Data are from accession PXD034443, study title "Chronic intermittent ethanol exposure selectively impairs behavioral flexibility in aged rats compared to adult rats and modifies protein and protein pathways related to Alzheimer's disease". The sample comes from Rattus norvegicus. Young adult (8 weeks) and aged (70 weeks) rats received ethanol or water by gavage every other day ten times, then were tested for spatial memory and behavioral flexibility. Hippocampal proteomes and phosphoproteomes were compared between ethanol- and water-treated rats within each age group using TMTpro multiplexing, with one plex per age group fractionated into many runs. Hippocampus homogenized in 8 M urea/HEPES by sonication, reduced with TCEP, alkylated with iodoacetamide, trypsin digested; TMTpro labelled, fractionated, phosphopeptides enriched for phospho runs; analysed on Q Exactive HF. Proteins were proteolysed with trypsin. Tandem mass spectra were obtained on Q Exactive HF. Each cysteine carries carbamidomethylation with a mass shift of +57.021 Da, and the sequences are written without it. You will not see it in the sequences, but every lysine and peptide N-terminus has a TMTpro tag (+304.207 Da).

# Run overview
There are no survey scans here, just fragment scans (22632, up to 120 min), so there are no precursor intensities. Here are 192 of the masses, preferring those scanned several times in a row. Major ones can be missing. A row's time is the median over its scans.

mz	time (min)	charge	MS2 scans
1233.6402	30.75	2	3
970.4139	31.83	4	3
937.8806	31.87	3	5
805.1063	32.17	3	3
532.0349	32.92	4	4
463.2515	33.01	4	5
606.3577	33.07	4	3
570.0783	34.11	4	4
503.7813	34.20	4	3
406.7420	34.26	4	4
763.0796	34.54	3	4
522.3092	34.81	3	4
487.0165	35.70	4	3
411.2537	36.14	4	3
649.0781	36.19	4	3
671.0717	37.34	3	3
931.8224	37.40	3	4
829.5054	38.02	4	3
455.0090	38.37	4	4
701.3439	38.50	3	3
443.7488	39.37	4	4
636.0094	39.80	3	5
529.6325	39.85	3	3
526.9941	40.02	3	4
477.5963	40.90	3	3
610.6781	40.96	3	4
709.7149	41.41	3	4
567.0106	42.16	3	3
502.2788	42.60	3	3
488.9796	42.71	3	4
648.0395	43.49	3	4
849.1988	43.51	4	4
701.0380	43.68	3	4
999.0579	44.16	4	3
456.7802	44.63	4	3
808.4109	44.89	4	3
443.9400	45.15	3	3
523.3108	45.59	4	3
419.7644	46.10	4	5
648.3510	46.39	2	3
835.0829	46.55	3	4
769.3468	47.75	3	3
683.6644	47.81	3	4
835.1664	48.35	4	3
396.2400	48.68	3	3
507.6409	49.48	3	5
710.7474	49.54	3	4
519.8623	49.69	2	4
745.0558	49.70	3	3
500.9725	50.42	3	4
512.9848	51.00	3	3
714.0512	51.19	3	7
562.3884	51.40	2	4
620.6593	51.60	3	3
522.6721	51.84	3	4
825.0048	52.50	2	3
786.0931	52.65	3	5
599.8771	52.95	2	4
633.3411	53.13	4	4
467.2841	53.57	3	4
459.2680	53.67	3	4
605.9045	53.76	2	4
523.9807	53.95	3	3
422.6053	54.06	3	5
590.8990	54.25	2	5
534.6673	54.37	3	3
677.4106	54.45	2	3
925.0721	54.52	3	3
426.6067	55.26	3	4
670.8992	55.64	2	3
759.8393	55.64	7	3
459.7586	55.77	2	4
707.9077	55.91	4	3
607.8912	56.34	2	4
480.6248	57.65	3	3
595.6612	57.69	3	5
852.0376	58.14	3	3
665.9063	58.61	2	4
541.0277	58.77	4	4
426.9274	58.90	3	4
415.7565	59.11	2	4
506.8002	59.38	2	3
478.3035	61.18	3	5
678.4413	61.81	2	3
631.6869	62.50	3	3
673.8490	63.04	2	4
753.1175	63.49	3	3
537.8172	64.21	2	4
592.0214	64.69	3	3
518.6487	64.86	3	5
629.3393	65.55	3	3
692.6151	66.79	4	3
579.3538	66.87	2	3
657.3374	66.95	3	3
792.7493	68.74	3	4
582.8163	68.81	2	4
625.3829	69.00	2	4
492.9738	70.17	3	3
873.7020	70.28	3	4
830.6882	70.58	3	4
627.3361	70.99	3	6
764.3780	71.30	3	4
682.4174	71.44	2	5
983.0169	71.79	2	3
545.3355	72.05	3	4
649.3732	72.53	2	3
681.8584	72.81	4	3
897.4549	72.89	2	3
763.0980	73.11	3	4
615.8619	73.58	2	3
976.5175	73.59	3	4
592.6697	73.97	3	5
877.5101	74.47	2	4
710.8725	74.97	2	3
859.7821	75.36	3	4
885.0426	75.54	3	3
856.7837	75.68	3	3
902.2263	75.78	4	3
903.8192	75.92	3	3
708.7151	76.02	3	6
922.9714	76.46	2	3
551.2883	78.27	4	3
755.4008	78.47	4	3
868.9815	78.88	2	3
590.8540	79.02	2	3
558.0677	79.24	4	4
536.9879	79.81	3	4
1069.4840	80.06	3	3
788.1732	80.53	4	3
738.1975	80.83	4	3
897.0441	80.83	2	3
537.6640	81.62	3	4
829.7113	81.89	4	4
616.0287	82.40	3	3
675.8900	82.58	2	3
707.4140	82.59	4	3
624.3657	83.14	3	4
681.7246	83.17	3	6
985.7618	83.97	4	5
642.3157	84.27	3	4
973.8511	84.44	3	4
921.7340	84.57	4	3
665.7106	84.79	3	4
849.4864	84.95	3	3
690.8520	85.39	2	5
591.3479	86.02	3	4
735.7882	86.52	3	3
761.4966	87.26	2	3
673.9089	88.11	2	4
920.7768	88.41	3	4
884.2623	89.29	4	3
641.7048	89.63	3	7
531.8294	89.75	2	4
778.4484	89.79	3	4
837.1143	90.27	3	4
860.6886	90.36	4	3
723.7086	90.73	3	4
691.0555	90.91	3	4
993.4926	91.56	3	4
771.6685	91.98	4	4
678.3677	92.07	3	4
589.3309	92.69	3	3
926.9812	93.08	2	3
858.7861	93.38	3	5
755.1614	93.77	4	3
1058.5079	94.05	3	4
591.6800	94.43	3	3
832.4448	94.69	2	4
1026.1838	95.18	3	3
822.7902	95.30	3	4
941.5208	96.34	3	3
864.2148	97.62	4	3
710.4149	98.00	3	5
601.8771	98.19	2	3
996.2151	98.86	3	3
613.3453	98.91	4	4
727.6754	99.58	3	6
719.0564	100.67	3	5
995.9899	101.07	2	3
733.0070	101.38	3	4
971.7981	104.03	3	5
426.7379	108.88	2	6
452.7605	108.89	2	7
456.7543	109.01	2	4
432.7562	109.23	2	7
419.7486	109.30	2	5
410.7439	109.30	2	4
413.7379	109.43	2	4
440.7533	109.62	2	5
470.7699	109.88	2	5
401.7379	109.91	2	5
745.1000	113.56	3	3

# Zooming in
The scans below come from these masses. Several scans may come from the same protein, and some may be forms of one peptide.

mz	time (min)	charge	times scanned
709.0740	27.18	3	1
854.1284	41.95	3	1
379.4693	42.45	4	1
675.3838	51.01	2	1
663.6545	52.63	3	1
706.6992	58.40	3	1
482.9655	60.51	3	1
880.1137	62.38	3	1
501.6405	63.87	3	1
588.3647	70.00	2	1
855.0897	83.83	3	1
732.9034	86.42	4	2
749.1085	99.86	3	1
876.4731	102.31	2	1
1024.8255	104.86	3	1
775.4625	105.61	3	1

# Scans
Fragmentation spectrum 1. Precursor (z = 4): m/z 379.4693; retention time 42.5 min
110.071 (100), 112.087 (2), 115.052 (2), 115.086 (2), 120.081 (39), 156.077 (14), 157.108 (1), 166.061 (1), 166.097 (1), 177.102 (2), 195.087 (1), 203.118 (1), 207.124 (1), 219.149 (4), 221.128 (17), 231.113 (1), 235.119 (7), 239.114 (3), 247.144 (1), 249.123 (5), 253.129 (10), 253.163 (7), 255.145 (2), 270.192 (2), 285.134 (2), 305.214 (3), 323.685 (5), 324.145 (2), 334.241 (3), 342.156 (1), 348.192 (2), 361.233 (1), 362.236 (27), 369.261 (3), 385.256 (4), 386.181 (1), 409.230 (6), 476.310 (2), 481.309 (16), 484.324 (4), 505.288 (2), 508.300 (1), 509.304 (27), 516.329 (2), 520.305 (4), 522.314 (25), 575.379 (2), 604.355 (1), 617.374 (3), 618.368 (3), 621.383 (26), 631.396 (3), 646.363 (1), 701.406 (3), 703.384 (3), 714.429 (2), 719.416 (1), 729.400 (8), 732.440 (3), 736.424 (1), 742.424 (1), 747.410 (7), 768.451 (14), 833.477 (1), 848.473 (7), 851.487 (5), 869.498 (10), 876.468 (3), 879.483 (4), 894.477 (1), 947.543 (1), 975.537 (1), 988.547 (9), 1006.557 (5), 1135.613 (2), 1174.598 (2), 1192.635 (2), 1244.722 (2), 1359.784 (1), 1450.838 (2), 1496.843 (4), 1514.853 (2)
Assignments: y1+ = 156.077, y2+ = 253.129, y3+ = 409.230, y4+ = 522.314, y5+ = 621.383, y6+ = 768.451, y7+ = 869.498, y8+ = 1006.557, b1+ = 362.236, b2+ = 509.304, b3+ = 646.363, b3++ = 323.685, b4+ = 747.410, b5+ = 894.477, b9+ = 1359.784, y2-H2O+ = 235.119, y4-NH3+ = 505.288, y5-NH3+ = 604.355, y7-H2O+ = 851.487, y8-H2O+ = 988.547, y9-H2O+ = 1135.613, b4-H2O+ = 729.400, b5-H2O+ = 876.468, b6-H2O+ = 975.537, b8-H2O+ = 1244.722, a1+ = 334.241, a2+ = 481.309, a3+ = 618.368, a4+ = 719.416, prec+ = 1514.853, int(FV-CO) = 219.149, int(TF-CO) = 221.128, int(TF-H2O) = 231.113, int(HT) = 239.114, int(FV) = 247.144, int(TF) = 249.123, int(LR) = 270.192, int(FH) = 285.134, int(TFV) = 348.192, int(VLR) = 369.261, int(FHT) = 386.181, int(FVLR) = 516.329, H immonium = 110.071, R-NH3 immonium = 112.087, F immonium = 120.081, cleaved tag = 305.214
Candidate: GFHTFVLRPH (99%)
From: AMP deaminase 2 (Ampd2, Q02356)

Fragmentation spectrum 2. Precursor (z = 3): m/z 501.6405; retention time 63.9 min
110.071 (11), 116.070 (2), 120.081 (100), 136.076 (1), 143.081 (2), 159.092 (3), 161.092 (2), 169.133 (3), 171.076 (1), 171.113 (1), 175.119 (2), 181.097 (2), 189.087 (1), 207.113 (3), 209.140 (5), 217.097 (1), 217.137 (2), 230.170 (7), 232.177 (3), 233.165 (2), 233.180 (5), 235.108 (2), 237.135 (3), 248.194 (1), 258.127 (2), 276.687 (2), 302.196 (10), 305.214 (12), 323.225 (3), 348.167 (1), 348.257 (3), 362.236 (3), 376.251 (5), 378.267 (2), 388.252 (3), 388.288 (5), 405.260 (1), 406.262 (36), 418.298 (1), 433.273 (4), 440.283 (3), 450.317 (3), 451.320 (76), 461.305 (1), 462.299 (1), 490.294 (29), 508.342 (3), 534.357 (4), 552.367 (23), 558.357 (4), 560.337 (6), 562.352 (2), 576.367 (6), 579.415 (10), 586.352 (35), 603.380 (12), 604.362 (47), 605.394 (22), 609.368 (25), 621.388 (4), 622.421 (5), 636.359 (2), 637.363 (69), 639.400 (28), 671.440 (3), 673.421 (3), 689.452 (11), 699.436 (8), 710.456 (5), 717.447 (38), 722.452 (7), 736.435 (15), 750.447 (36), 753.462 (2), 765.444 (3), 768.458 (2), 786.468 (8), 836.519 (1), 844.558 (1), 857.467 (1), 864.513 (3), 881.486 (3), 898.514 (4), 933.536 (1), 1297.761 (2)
Assignments: y1+ = 451.320, y2+ = 552.367, y2++ = 276.687, y3+ = 639.400, y4+ = 786.468, b1+ = 406.262, b3+ = 604.362, b4+ = 717.447, b5+ = 864.513, y2-H2O+ = 534.357, y3-H2O+ = 621.388, y4-H2O+ = 768.458, b3-H2O+ = 586.352, b4-H2O+ = 699.436, b6-H2O+ = 933.536, a1+ = 378.267, a3+ = 576.367, a4+ = 689.452, a5+ = 836.519, int(ST-CO) = 161.092, int(ST-H2O) = 171.076, int(ST) = 189.087, int(FS-CO) = 207.113, int(FS-H2O) = 217.097, int(FS) = 235.108, F immonium = 120.081, cleaved tag = 305.214
Candidate: TPTLFSTK (99%)
From: Threonine--tRNA ligase, mitochondrial (Tars2, Q68FW7)

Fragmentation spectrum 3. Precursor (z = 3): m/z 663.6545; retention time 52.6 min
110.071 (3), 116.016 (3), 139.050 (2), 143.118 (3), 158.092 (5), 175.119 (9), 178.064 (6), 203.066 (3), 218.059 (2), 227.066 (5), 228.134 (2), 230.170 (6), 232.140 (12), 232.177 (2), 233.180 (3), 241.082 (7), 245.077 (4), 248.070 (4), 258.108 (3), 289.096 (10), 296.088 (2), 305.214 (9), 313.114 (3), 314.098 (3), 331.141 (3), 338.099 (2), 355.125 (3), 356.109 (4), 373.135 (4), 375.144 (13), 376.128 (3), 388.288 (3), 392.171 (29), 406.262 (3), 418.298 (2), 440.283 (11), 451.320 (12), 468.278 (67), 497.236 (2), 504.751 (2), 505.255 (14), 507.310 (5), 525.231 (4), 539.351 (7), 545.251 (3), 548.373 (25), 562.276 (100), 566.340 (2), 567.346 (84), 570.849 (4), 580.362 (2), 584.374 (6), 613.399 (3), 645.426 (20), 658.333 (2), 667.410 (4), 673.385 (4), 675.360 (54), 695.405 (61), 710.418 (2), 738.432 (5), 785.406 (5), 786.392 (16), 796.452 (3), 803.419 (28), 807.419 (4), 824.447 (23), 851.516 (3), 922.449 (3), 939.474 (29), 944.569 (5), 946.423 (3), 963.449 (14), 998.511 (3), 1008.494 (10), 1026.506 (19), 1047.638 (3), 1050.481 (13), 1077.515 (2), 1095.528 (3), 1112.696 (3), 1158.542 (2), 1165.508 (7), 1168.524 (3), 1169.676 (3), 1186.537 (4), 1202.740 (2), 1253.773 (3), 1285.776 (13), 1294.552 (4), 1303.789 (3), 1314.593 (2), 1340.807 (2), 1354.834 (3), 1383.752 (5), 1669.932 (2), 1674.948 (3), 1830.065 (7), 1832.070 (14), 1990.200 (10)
Assignments: y1+ = 175.119, y2+ = 232.140, y3+ = 392.171, y4+ = 505.255, y5+ = 562.276, y6+ = 675.360, y7+ = 803.419, y8+ = 963.449, y9+ = 1050.481, y10+ = 1165.508, y11+ = 1294.552, b1+ = 468.278, b2+ = 567.346, b3+ = 695.405, b4+ = 824.447, b5+ = 939.474, b6+ = 1026.506, b7+ = 1186.537, b8+ = 1314.593, y1-NH3+ = 158.092, y3-NH3+ = 375.144, y5-NH3+ = 545.251, y6-NH3+ = 658.333, y7-NH3+ = 786.392, y8-NH3+ = 946.423, b4-NH3+ = 807.419, b5-NH3+ = 922.449, b6-H2O+ = 1008.494, b7-H2O+ = 1168.524, a1+ = 440.283, a2+ = 539.351, a3+ = 667.410, a4+ = 796.452, a6+ = 998.511, a7+ = 1158.542, int(DS) = 203.066, int(CG) = 218.059, int(ED-H2O) = 227.066, int(VQ) = 228.134, int(ED) = 245.077, int(SC) = 248.070, int(QE) = 258.108, int(CQ) = 289.096, int(GIC) = 331.141, int(QED-H2O) = 355.125, int(QED) = 373.135, int(SCQ) = 376.128, cleaved tag = 305.214
Candidate: YVQEDSCQLGICGR (99%)
From: Myotubularin-related protein 12 (Mtmr12, Q5FVM6)

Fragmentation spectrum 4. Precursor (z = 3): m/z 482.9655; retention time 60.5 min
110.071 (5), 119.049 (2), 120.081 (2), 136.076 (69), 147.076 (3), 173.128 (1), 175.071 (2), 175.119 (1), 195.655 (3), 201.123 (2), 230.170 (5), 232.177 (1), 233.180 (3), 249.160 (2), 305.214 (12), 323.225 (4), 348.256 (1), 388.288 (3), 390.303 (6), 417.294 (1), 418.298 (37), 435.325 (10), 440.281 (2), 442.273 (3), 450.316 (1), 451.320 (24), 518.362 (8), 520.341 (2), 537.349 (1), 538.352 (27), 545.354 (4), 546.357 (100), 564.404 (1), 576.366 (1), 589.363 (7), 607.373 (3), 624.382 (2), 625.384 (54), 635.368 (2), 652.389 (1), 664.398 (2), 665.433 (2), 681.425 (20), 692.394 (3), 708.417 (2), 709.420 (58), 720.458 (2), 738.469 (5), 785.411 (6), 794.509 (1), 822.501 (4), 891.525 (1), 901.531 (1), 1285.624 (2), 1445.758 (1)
Assignments: y1+ = 451.320, y2+ = 538.352, y3+ = 625.384, y4+ = 738.469, y5+ = 901.531, b1+ = 418.298, b2+ = 546.357, b3+ = 709.420, b4+ = 822.501, y2-H2O+ = 520.341, y3-H2O+ = 607.373, y4-H2O+ = 720.458, b3-NH3+ = 692.394, b5-H2O+ = 891.525, a1+ = 390.303, a2+ = 518.362, a3+ = 681.425, a4+ = 794.509, int(SS-CO) = 147.076, int(LS-CO) = 173.128, int(SS) = 175.071, int(LS) = 201.123, Y immonium = 136.076, cleaved tag = 305.214
Candidate: LQYLSSK (99%)
From: AMP deaminase 2 (Ampd2, Q02356)

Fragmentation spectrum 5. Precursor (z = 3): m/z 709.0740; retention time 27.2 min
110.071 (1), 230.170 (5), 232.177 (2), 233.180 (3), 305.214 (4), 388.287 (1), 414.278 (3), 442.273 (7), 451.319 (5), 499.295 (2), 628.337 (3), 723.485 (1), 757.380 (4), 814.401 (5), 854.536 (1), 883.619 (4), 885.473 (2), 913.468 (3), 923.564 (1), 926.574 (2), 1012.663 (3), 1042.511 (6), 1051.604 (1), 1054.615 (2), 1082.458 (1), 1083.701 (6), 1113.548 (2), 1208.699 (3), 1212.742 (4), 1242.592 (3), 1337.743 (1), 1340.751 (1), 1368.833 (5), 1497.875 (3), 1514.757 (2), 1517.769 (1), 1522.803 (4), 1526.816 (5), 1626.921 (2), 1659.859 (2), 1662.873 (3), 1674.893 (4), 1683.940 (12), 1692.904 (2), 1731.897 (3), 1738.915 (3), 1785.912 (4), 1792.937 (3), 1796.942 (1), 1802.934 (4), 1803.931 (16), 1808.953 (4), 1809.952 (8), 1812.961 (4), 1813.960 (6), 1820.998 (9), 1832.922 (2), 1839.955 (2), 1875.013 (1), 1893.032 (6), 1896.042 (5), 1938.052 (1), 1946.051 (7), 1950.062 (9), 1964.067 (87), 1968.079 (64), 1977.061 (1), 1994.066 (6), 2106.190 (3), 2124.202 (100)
Assignments: y1+ = 451.319, y2+ = 883.619, y3+ = 1012.663, y4+ = 1083.701, y5+ = 1212.742, y7+ = 1368.833, y8+ = 1497.875, y9+ = 1626.921, y10+ = 1683.940, b1+ = 442.273, b2+ = 499.295, b3+ = 628.337, b4+ = 757.380, b5+ = 814.401, b6+ = 913.468, b7+ = 1042.511, b8+ = 1113.548, b9+ = 1242.592, b10+ = 1674.893, a1+ = 414.278, a6+ = 885.473, H immonium = 110.071, cleaved tag = 305.214
Candidate: HGEEGVEAEKK (99%)
From: Damage-control phosphatase ARMT1 (Armt1, Q6AYT5)

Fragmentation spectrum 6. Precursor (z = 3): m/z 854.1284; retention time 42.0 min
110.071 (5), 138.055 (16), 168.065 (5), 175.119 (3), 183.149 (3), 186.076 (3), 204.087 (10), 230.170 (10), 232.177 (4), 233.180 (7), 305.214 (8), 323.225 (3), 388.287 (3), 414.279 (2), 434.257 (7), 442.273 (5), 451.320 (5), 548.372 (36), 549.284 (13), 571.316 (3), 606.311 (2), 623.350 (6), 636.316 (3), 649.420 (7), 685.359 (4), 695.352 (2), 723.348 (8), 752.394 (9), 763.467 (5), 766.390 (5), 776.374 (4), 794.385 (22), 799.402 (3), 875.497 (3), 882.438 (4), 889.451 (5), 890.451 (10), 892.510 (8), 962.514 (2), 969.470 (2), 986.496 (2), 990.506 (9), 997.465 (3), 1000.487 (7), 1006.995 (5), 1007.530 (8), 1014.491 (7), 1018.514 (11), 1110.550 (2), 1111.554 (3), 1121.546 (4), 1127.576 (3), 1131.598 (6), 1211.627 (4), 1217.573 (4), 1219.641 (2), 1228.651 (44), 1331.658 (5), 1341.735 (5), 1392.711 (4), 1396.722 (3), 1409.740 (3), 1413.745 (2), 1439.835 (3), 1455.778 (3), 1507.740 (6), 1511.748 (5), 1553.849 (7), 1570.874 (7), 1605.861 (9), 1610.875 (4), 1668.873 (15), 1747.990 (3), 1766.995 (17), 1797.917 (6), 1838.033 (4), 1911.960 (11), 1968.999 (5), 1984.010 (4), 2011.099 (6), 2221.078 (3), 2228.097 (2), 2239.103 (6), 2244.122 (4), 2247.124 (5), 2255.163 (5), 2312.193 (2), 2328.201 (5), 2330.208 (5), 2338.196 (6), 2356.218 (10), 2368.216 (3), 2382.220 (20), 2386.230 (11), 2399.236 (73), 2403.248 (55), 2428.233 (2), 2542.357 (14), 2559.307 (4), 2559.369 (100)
Assignments: y1+ = 451.320, y2+ = 548.372, y3+ = 649.420, y4+ = 763.467, y5+ = 892.510, y6+ = 1007.530, y7+ = 1439.835, y8+ = 1570.874, y10+ = 1766.995, y11+ = 1838.033, b1+ = 434.257, b2+ = 549.284, b3+ = 636.316, b4+ = 723.348, b5+ = 794.385, b7+ = 990.506, b8+ = 1121.546, b9+ = 1553.849, b10+ = 1668.873, b11+ = 1797.917, b12+ = 1911.960, b5-H2O+ = 776.374, b11-H2O++ = 890.451, a4+ = 695.352, a5+ = 766.390, a7+ = 962.514, int(PVMKD) = 875.497, cleaved tag = 305.214
Candidate: EDSSAPVMKDENTPK (99%)
From: DIS3-like exonuclease 2 (Dis3l2, A0A0G2K6W6)

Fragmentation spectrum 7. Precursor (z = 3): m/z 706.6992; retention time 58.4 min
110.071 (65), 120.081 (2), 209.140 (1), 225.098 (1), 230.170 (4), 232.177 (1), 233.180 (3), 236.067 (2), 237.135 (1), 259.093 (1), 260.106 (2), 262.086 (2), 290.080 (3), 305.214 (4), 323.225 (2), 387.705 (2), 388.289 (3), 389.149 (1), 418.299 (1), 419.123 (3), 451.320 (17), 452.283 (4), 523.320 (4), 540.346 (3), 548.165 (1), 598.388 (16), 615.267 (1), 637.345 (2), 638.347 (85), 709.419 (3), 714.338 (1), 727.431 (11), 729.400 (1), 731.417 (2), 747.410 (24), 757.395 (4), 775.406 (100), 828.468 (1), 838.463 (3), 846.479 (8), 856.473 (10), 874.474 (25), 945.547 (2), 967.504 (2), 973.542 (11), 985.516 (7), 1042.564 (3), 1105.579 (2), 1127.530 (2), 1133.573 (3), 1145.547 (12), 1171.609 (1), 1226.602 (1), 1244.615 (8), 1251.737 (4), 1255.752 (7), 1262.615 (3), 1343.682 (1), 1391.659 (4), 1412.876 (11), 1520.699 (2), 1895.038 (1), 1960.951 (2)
Assignments: y1+ = 451.320, y2+ = 598.388, y3+ = 727.431, y4+ = 856.473, y5+ = 985.516, y6+ = 1145.547, y7+ = 1244.615, y8+ = 1343.682, b1+ = 452.283, b2+ = 523.320, b3+ = 638.347, b4+ = 775.406, b5+ = 874.474, b6+ = 973.542, b7+ = 1133.573, b8+ = 1262.615, b9+ = 1391.659, b10+ = 1520.699, y3-H2O+ = 709.419, y4-H2O+ = 838.463, y5-H2O+ = 967.504, y6-H2O+ = 1127.530, y7-H2O+ = 1226.602, b4-H2O+ = 757.395, a4+ = 747.410, a5+ = 846.479, a6+ = 945.547, a7+ = 1105.579, int(HV-CO) = 209.140, int(HV) = 237.135, int(EE) = 259.093, int(VC) = 260.106, int(CE-CO) = 262.086, int(CE) = 290.080, int(VCE) = 389.149, int(CEE) = 419.123, int(CEEE) = 548.165, H immonium = 110.071, F immonium = 120.081, cleaved tag = 305.214
Candidate: FADHVVCEEEFK (99%)
From: Potassium sodium-activated channel subfamily T member 2 (Kcnt2, A0A0G2K0H1)

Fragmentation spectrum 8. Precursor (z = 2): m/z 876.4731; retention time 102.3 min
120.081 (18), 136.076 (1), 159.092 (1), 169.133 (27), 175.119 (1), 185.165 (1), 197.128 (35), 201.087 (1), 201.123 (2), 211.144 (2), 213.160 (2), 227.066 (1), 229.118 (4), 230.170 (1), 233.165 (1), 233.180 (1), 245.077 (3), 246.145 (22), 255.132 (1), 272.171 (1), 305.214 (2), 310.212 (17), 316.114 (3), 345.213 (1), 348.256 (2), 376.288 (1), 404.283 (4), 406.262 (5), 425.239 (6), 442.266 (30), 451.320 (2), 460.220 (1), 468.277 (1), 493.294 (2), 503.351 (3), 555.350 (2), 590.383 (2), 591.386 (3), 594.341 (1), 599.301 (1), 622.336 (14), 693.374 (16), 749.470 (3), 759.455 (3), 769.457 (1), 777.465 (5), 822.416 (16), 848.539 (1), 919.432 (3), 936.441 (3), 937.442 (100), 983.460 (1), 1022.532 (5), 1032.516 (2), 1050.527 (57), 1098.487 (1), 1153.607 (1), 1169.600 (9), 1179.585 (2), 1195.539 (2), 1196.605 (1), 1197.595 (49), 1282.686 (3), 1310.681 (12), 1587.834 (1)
Assignments: y2+ = 246.145, y3+ = 345.213, y4+ = 442.266, y5+ = 555.350, b1+ = 406.262, b2+ = 493.294, b3+ = 622.336, b4+ = 693.374, b5+ = 822.416, b6+ = 937.442, b7+ = 1050.527, b8+ = 1197.595, b9+ = 1310.681, y2-NH3+ = 229.118, y4-NH3+ = 425.239, b6-H2O+ = 919.432, b7-H2O+ = 1032.516, b8-H2O+ = 1179.585, a3+ = 594.341, a7+ = 1022.532, a8+ = 1169.600, a9+ = 1282.686, int(PV-CO) = 169.133, int(VL-CO) = 185.165, int(PV) = 197.128, int(EA) = 201.087, int(IP) = 211.144, int(VL) = 213.160, int(ED-H2O) = 227.066, int(ED) = 245.077, int(IPV) = 310.212, int(AED) = 316.114, F immonium = 120.081, cleaved tag = 305.214
Candidate: TSEAEDIFIPVLN (99%)
From: Exopolyphosphatase PRUNE1 (Prune1, Q6AYG3)

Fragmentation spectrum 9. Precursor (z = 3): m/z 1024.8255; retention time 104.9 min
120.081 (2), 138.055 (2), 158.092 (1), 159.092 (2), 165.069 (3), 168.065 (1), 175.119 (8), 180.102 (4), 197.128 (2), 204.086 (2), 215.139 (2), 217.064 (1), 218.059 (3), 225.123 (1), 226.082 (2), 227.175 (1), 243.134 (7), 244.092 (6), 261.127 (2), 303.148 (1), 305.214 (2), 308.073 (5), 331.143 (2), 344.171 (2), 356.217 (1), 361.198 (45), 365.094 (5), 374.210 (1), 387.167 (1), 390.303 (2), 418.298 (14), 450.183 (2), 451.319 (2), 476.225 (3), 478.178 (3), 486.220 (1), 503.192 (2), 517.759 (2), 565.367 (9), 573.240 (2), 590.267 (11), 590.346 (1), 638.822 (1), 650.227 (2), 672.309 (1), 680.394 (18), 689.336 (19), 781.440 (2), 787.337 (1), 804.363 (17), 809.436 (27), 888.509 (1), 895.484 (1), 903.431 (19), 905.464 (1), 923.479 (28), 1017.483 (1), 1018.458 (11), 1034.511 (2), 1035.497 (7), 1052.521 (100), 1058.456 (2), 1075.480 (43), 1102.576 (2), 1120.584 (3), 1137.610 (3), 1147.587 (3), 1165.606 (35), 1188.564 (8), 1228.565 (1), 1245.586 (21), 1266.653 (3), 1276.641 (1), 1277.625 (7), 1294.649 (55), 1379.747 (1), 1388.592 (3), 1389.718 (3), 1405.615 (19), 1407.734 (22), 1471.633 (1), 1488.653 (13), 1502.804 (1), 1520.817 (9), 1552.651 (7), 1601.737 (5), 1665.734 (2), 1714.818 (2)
Assignments: y1+ = 175.119, y2+ = 361.198, y3+ = 476.225, y4+ = 590.267, y5+ = 689.336, y6+ = 804.363, y7+ = 903.431, y8+ = 1018.458, y9+ = 1075.480, y10+ = 1188.564, y11+ = 1245.586, y12+ = 1405.615, y13+ = 1552.651, y14+ = 1665.734, b1+ = 418.298, b2+ = 565.367, b3+ = 680.394, b4+ = 809.436, b5+ = 923.479, b6+ = 1052.521, b7+ = 1165.606, b8+ = 1294.649, b9+ = 1407.734, b10+ = 1520.817, y1-NH3+ = 158.092, y2-NH3+ = 344.171, y4-NH3+ = 573.240, y5-NH3+ = 672.309, y6-NH3+ = 787.337, y9-NH3+ = 1058.456, y11-NH3+ = 1228.565, y12-NH3+ = 1388.592, y13-CH4SO+ = 1488.653, y14-CH4SO+ = 1601.737, y15-CH4SO+ = 1714.818, b5-H2O+ = 905.464, b6-H2O+ = 1034.511, b6-NH3+ = 1035.497, b7-H2O+ = 1147.587, b8-H2O+ = 1276.641, b8-NH3+ = 1277.625, b9-H2O+ = 1389.718, b10-H2O+ = 1502.804, a1+ = 390.303, a4+ = 781.440, a5+ = 895.484, a7+ = 1137.610, a8+ = 1266.653, int(EL-CO) = 215.139, int(CG) = 218.059, int(EL-H2O) = 225.123, int(EN-H2O) = 226.082, int(LL) = 227.175, int(EL) = 243.134, int(EN) = 244.092, int(LM[Oxidation]) = 261.127, int(M[Oxidation]C) = 308.073, int(CGL) = 331.143, int(LEL) = 356.217, int(M[Oxidation]CG) = 365.094, int(LLM[Oxidation]) = 374.210, int(LM[Oxidation]CG) = 478.178, int(ENEL) = 486.220, F immonium = 120.081, W immonium = 159.092, cleaved tag = 305.214
Candidate: IFDENELELLM[Oxidation]CGLGDVDVNDWR (99%)
From: HECT-type E3 ubiquitin transferase (Nedd4l, F1LRN8)

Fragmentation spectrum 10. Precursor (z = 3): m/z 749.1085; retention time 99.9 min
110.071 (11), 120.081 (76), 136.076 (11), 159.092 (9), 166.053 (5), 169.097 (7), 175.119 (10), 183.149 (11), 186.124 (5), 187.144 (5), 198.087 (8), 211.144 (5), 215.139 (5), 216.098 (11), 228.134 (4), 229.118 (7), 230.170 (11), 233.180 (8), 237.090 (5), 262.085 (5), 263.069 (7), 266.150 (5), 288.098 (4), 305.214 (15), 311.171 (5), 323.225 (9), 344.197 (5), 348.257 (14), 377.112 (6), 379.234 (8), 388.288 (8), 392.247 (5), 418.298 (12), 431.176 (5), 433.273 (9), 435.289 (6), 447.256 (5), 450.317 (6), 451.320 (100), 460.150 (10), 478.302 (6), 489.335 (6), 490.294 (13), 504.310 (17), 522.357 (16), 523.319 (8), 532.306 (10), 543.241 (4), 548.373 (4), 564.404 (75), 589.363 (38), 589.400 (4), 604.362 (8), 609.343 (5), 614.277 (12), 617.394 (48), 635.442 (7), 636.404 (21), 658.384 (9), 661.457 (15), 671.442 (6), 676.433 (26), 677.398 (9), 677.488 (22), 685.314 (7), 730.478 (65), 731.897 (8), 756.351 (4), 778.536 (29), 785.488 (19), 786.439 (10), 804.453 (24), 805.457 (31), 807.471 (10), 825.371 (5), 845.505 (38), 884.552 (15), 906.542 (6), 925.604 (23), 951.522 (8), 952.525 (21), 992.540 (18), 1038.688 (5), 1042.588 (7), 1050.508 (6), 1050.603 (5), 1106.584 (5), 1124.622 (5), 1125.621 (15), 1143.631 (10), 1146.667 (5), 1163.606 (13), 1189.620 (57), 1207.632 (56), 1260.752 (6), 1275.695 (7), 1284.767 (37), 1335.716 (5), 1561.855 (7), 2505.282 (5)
Assignments: y1+ = 451.320, y2+ = 564.404, y3+ = 677.488, y4+ = 778.536, y5+ = 925.604, y6+ = 1038.688, b1+ = 433.273, b2+ = 504.310, b3+ = 617.394, b4+ = 730.478, b5+ = 845.505, b6+ = 992.540, b7+ = 1106.584, b8+ = 1207.632, b7-CH4SO+ = 1042.588, b8-CH4SO+ = 1143.631, b8-H2O+ = 1189.620, a3+ = 589.400, int(TL-CO) = 187.144, int(NT-H2O) = 198.087, int(TL) = 215.139, int(NT) = 216.098, int(ID) = 229.118, int(M[Oxidation]N) = 262.085, int(DM[Oxidation]) = 263.069, int(DM[Oxidation]N) = 377.112, F immonium = 120.081, cleaved tag = 305.214
Candidate: QALIDM[Oxidation]NTLFTLLK (99%)
From: Iron-sulfur clusters transporter ABCB7, mitochondrial (Abcb7, Q704E8)

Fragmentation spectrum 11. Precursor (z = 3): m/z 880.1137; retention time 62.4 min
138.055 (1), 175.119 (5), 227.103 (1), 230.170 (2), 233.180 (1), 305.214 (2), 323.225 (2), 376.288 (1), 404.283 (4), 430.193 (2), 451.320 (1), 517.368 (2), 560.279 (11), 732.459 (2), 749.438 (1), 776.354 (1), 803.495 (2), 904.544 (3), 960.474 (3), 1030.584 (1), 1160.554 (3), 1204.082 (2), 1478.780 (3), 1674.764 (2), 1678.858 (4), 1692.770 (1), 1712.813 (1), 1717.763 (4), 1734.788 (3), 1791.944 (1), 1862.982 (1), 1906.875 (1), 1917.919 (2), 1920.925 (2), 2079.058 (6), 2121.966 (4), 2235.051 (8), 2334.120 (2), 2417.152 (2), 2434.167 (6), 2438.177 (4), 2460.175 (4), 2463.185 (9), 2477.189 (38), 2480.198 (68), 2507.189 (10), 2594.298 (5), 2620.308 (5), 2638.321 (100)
Assignments: y1+ = 175.119, y4+ = 560.279, y6+ = 776.354, y8+ = 960.474, y10+ = 1160.554, y16+ = 1734.788, y18+ = 1906.875, y20+ = 2121.966, y21+ = 2235.051, b1+ = 404.283, b2+ = 517.368, b4+ = 732.459, b5+ = 803.495, b6+ = 904.544, b12+ = 1478.780, b14+ = 1678.858, b15+ = 1791.944, b16+ = 1862.982, b18+ = 2079.058, y16-NH3+ = 1717.763, a1+ = 376.288, prec+ = 2638.321, cleaved tag = 305.214
Candidate: VLSQATPPTAGEAELATDQQER and a sodium ion in place of a proton (+21.982 Da), position not fixed by the fragments (90%)
From: Hsp70-binding protein 1 (Hspbp1, Q6IMX7)

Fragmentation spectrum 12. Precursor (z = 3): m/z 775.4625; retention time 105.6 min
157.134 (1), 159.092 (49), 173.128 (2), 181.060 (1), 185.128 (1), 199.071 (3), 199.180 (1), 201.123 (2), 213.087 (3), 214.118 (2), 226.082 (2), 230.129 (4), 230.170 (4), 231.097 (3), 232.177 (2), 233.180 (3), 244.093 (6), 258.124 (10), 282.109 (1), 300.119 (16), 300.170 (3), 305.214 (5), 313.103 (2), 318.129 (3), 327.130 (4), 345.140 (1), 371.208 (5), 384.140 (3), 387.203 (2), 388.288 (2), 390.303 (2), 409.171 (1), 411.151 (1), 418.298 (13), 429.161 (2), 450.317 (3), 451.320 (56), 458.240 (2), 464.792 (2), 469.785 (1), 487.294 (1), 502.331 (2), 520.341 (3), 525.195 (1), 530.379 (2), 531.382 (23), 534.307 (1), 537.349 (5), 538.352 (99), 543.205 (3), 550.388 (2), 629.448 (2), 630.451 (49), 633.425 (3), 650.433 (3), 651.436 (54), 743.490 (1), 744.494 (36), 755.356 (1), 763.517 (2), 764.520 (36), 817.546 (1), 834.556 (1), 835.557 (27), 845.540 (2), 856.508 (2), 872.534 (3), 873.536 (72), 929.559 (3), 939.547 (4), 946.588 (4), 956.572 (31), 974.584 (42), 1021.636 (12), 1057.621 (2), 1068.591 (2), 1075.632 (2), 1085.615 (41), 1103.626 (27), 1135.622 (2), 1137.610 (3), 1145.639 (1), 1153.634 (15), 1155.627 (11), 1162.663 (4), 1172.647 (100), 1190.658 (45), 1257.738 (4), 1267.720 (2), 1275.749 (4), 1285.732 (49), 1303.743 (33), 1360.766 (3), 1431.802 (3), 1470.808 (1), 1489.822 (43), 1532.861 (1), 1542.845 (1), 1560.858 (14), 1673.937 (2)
Assignments: y1+ = 451.320, y2+ = 538.352, y3+ = 651.436, y4+ = 764.520, y5+ = 835.557, y6+ = 1021.636, b1+ = 418.298, b2+ = 531.382, b3+ = 630.451, b4+ = 744.494, b5+ = 873.536, b6+ = 974.584, b7+ = 1103.626, b8+ = 1190.658, b9+ = 1303.743, b10+ = 1489.822, b11+ = 1560.858, b12+ = 1673.937, y2-H2O+ = 520.341, y3-H2O+ = 633.425, y5-H2O+ = 817.546, b5-NH3+ = 856.508, b6-H2O+ = 956.572, b7-H2O+ = 1085.615, b8-H2O+ = 1172.647, b9-H2O+ = 1285.732, b11-H2O+ = 1542.845, a1+ = 390.303, a5+ = 845.540, a6+ = 946.588, a7+ = 1075.632, a8+ = 1162.663, a9+ = 1275.749, a11+ = 1532.861, int(AL-CO) = 157.134, int(SL-CO) = 173.128, int(AL) = 185.128, int(SL) = 201.123, int(ET-H2O) = 213.087, int(VN) = 214.118, int(NE-H2O) = 226.082, int(WA-CO) = 230.129, int(ET) = 231.097, int(NE) = 244.093, int(WA) = 258.124, int(TES-H2O) = 300.119, int(LW) = 300.170, int(TES) = 318.129, int(NET-H2O) = 327.130, int(NET) = 345.140, int(LWA) = 371.208, int(SLW) = 387.203, int(SLWA) = 458.240, W immonium = 159.092, cleaved tag = 305.214
Candidate: ILVNETESLWALLSK (99%)
From: Damage-control phosphatase ARMT1 (Armt1, Q6AYT5)

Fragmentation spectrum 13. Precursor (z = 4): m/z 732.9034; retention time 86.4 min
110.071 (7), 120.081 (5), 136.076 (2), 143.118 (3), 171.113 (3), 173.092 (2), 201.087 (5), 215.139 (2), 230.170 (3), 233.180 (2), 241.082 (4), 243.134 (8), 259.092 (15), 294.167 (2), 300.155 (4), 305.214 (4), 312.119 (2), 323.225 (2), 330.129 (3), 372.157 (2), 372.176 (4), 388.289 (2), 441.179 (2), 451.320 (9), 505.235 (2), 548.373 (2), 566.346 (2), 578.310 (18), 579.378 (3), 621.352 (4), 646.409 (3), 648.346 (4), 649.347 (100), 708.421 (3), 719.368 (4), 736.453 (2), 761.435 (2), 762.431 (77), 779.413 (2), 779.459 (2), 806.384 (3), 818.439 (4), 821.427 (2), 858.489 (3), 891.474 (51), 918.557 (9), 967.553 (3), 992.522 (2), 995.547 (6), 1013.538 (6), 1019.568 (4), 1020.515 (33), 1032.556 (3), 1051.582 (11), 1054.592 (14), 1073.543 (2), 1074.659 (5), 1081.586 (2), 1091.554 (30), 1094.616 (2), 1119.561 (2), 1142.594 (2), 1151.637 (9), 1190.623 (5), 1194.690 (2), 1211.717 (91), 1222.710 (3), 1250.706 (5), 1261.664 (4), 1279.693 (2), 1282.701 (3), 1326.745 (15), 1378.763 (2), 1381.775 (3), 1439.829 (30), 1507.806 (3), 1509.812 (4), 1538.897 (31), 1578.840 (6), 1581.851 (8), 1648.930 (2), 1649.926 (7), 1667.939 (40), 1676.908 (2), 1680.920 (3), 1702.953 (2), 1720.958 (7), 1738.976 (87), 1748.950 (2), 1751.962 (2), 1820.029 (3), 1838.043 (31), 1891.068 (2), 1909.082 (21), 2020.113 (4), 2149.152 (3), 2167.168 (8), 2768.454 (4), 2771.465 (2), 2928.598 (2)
Assignments: y1+ = 451.320, y2+ = 579.378, y3+ = 708.421, y5+ = 918.557, y6+ = 1074.659, y7+ = 1211.717, y8+ = 1326.745, y9+ = 1439.829, y10+ = 1538.897, y11+ = 1667.939, y12+ = 1738.976, y13+ = 1838.043, y14+ = 1909.082, y15++ = 1019.568, y16+ = 2167.168, b3+ = 578.310, b4+ = 649.347, b5+ = 762.431, b6+ = 891.474, b7+ = 1020.515, b8+ = 1091.554, b9+ = 1190.623, b10+ = 1261.664, y7-NH3+ = 1194.690, y10-NH3++ = 761.435, y11-H2O+ = 1649.926, y12-H2O+ = 1720.958, y13-H2O+ = 1820.029, y14-H2O+ = 1891.068, y15-H2O+ = 2020.113, y16-H2O+ = 2149.152, b8-H2O+ = 1073.543, a4+ = 621.352, a7+ = 992.522, prec+ = 2928.598, int(AV-CO) = 143.118, int(AV) = 171.113, int(EA-CO) = 173.092, int(EA) = 201.087, int(LE-CO) = 215.139, int(EE-H2O) = 241.082, int(LE) = 243.134, int(EE) = 259.092, int(HR) = 294.167, int(EAV) = 300.155, int(EEA-H2O) = 312.119, int(EEA) = 330.129, int(LEE) = 372.176, H immonium = 110.071, cleaved tag = 305.214
Candidate: SDAALEEAVAEVLDHRPIEQK (99%)
From: Exopolyphosphatase PRUNE1 (Prune1, Q6AYG3)

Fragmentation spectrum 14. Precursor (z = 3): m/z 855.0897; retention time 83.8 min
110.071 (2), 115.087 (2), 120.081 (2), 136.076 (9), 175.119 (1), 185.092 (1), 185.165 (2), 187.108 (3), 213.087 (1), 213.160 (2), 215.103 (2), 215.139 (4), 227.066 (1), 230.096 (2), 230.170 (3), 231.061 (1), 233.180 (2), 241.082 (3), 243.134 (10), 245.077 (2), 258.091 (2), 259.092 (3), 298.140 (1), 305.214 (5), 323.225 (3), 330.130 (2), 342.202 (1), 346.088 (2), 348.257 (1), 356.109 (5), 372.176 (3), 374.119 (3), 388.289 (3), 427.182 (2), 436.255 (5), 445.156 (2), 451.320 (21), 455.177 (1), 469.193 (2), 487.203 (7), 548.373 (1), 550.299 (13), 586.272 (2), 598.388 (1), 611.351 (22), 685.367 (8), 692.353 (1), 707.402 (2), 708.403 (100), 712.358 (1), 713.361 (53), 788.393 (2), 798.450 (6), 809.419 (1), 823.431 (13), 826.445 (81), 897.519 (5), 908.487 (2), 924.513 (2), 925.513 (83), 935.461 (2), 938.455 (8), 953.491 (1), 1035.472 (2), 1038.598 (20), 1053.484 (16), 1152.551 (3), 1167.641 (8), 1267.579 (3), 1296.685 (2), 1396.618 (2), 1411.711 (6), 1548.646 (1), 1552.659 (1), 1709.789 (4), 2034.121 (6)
Assignments: y1+ = 451.320, y2+ = 611.351, y3+ = 708.403, y4+ = 823.431, y5+ = 938.455, y6+ = 1053.484, y7+ = 1152.551, y8+ = 1267.579, y9+ = 1396.618, b1+ = 436.255, b2+ = 550.299, b3+ = 713.361, b4+ = 826.445, b5+ = 925.513, b6+ = 1038.598, b7+ = 1167.641, b8+ = 1296.685, b9+ = 1411.711, y6-H2O+ = 1035.472, b4-NH3+ = 809.419, b5-NH3+ = 908.487, a3+ = 685.367, a4+ = 798.450, a5+ = 897.519, int(DP-CO) = 185.092, int(LV-CO) = 185.165, int(DV-CO) = 187.108, int(DP) = 213.087, int(LV) = 213.160, int(DV) = 215.103, int(LE-CO) = 215.139, int(ED-H2O) = 227.066, int(PC-CO) = 230.096, int(DD) = 231.061, int(EE-H2O) = 241.082, int(LE) = 243.134, int(ED) = 245.077, int(PC) = 258.091, int(EE) = 259.092, int(DVD) = 330.130, int(VLE) = 342.202, int(DDD) = 346.088, int(EED-H2O) = 356.109, int(LEE) = 372.176, int(EED) = 374.119, int(DVDD) = 445.156, int(LEED) = 487.203, Y immonium = 136.076, cleaved tag = 305.214
Candidate: MNYLVLEEDVDDDPCK (99%)
From: Kalirin (Kalrn, P97924)

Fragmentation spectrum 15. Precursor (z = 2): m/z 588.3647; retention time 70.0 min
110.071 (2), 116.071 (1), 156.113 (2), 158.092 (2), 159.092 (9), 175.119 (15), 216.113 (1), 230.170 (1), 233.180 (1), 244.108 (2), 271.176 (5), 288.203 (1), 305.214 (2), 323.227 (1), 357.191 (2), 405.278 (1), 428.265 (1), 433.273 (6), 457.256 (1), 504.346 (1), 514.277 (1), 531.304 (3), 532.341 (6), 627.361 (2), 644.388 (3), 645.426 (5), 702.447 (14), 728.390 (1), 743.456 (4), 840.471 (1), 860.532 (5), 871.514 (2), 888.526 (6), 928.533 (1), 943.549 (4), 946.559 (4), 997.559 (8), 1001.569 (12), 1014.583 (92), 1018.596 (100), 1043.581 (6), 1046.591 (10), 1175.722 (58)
Assignments: y1+ = 175.119, y2+ = 288.203, y4+ = 531.304, y5+ = 644.388, y6+ = 743.456, b1+ = 433.273, b2+ = 532.341, b3+ = 645.426, b4+ = 702.447, b5+ = 888.526, y1-NH3+ = 158.092, y2-NH3+ = 271.176, y3-NH3+ = 457.256, y4-NH3+ = 514.277, y5-NH3+ = 627.361, a1+ = 405.278, a2+ = 504.346, a5+ = 860.532, prec+ = 1175.722, int(LGW) = 357.191, W immonium = 159.092, cleaved tag = 305.214
Candidate: QVLGWIR (99%)
From: Kalirin (Kalrn, P97924) (or a close relative)

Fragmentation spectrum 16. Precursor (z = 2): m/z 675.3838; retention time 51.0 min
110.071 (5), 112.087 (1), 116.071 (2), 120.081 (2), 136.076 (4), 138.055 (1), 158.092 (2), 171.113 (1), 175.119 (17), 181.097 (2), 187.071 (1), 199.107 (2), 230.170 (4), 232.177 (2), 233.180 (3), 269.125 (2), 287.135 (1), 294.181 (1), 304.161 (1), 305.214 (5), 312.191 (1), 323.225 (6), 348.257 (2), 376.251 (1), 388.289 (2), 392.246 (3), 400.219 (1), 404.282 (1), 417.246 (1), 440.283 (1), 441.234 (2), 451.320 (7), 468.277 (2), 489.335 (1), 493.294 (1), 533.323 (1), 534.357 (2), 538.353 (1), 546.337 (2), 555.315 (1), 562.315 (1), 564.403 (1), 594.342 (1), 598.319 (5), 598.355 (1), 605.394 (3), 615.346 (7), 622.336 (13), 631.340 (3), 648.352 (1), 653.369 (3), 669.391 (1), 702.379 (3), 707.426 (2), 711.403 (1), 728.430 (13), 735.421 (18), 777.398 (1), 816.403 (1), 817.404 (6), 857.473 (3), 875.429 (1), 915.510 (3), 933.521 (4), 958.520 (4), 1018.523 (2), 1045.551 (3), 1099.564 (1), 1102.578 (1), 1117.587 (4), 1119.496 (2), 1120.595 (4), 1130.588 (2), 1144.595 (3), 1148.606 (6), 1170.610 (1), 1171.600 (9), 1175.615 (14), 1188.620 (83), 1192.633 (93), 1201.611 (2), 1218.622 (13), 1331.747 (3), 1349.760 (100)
Assignments: y1+ = 175.119, y2+ = 304.161, y3+ = 417.246, y5+ = 615.346, y6+ = 728.430, y7+ = 857.473, y8+ = 958.520, b1+ = 392.246, b2+ = 493.294, b3+ = 622.336, b4+ = 735.421, b6+ = 933.521, y1-NH3+ = 158.092, y2-NH3+ = 287.135, y3-NH3+ = 400.219, y5-NH3+ = 598.319, y6-NH3+ = 711.403, b6-H2O+ = 915.510, a3+ = 594.342, a4+ = 707.426, prec+ = 1349.760, R-NH3 immonium = 112.087, cleaved tag = 305.214
Candidate: STELPTLER (99%)
From: Threonine--tRNA ligase, mitochondrial (Tars2, Q68FW7)

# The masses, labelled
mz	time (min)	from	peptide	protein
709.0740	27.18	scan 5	HGEEGVEAEKK	Armt1
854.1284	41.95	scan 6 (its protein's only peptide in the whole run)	EDSSAPVMKDENTPK	Dis3l2 (rests on one peptide)
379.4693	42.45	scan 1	GFHTFVLRPH	Ampd2
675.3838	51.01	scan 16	STELPTLER	Tars2
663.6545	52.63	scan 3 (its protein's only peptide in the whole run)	YVQEDSCQLGICGR	Mtmr12 (rests on one peptide)
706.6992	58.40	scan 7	FADHVVCEEEFK	Kcnt2
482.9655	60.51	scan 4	LQYLSSK	Ampd2
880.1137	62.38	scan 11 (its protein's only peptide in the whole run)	VLSQATPPTAGEAELATDQQER with a sodium ion in place of a proton (+21.982 Da); the site is not settled	Hspbp1 (rests on one peptide)
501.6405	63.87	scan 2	TPTLFSTK	Tars2
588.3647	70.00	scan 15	QVLGWIR	Kalrn (or a close relative)
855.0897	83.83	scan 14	MNYLVLEEDVDDDPCK	Kalrn
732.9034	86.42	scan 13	SDAALEEAVAEVLDHRPIEQK	Prune1
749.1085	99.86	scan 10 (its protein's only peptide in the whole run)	QALIDM[Oxidation]NTLFTLLK	Abcb7 (rests on one peptide)
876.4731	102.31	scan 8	TSEAEDIFIPVLN	Prune1
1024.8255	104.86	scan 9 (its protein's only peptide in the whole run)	IFDENELELLM[Oxidation]CGLGDVDVNDWR	Nedd4l (rests on one peptide)
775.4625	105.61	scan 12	ILVNETESLWALLSK	Armt1

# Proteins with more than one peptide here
- Scans 1 and 4: 2 peptides of AMP deaminase 2 (Ampd2, Q02356). These scans cover residues 325-331 and 624-633 of its 824 residues.
- Scans 2 and 16: 2 peptides of Threonine--tRNA ligase, mitochondrial (Tars2, Q68FW7). These scans cover residues 180-188 and 358-365 of its 723 residues.
- Scans 5 and 12: 2 peptides of Damage-control phosphatase ARMT1 (Armt1, Q6AYT5). These scans cover residues 47-57 and 220-234 of its 439 residues.
- Scans 8 and 13: 2 peptides of Exopolyphosphatase PRUNE1 (Prune1, Q6AYG3). These scans cover residues 45-57 and 113-133 of its 454 residues.
- Scans 14 and 15: 2 peptides of Kalirin (Kalrn, P97924). These scans cover residues 883-889 and 2149-2164 of its 2959 residues. 1 of the peptides could also come from a close relative.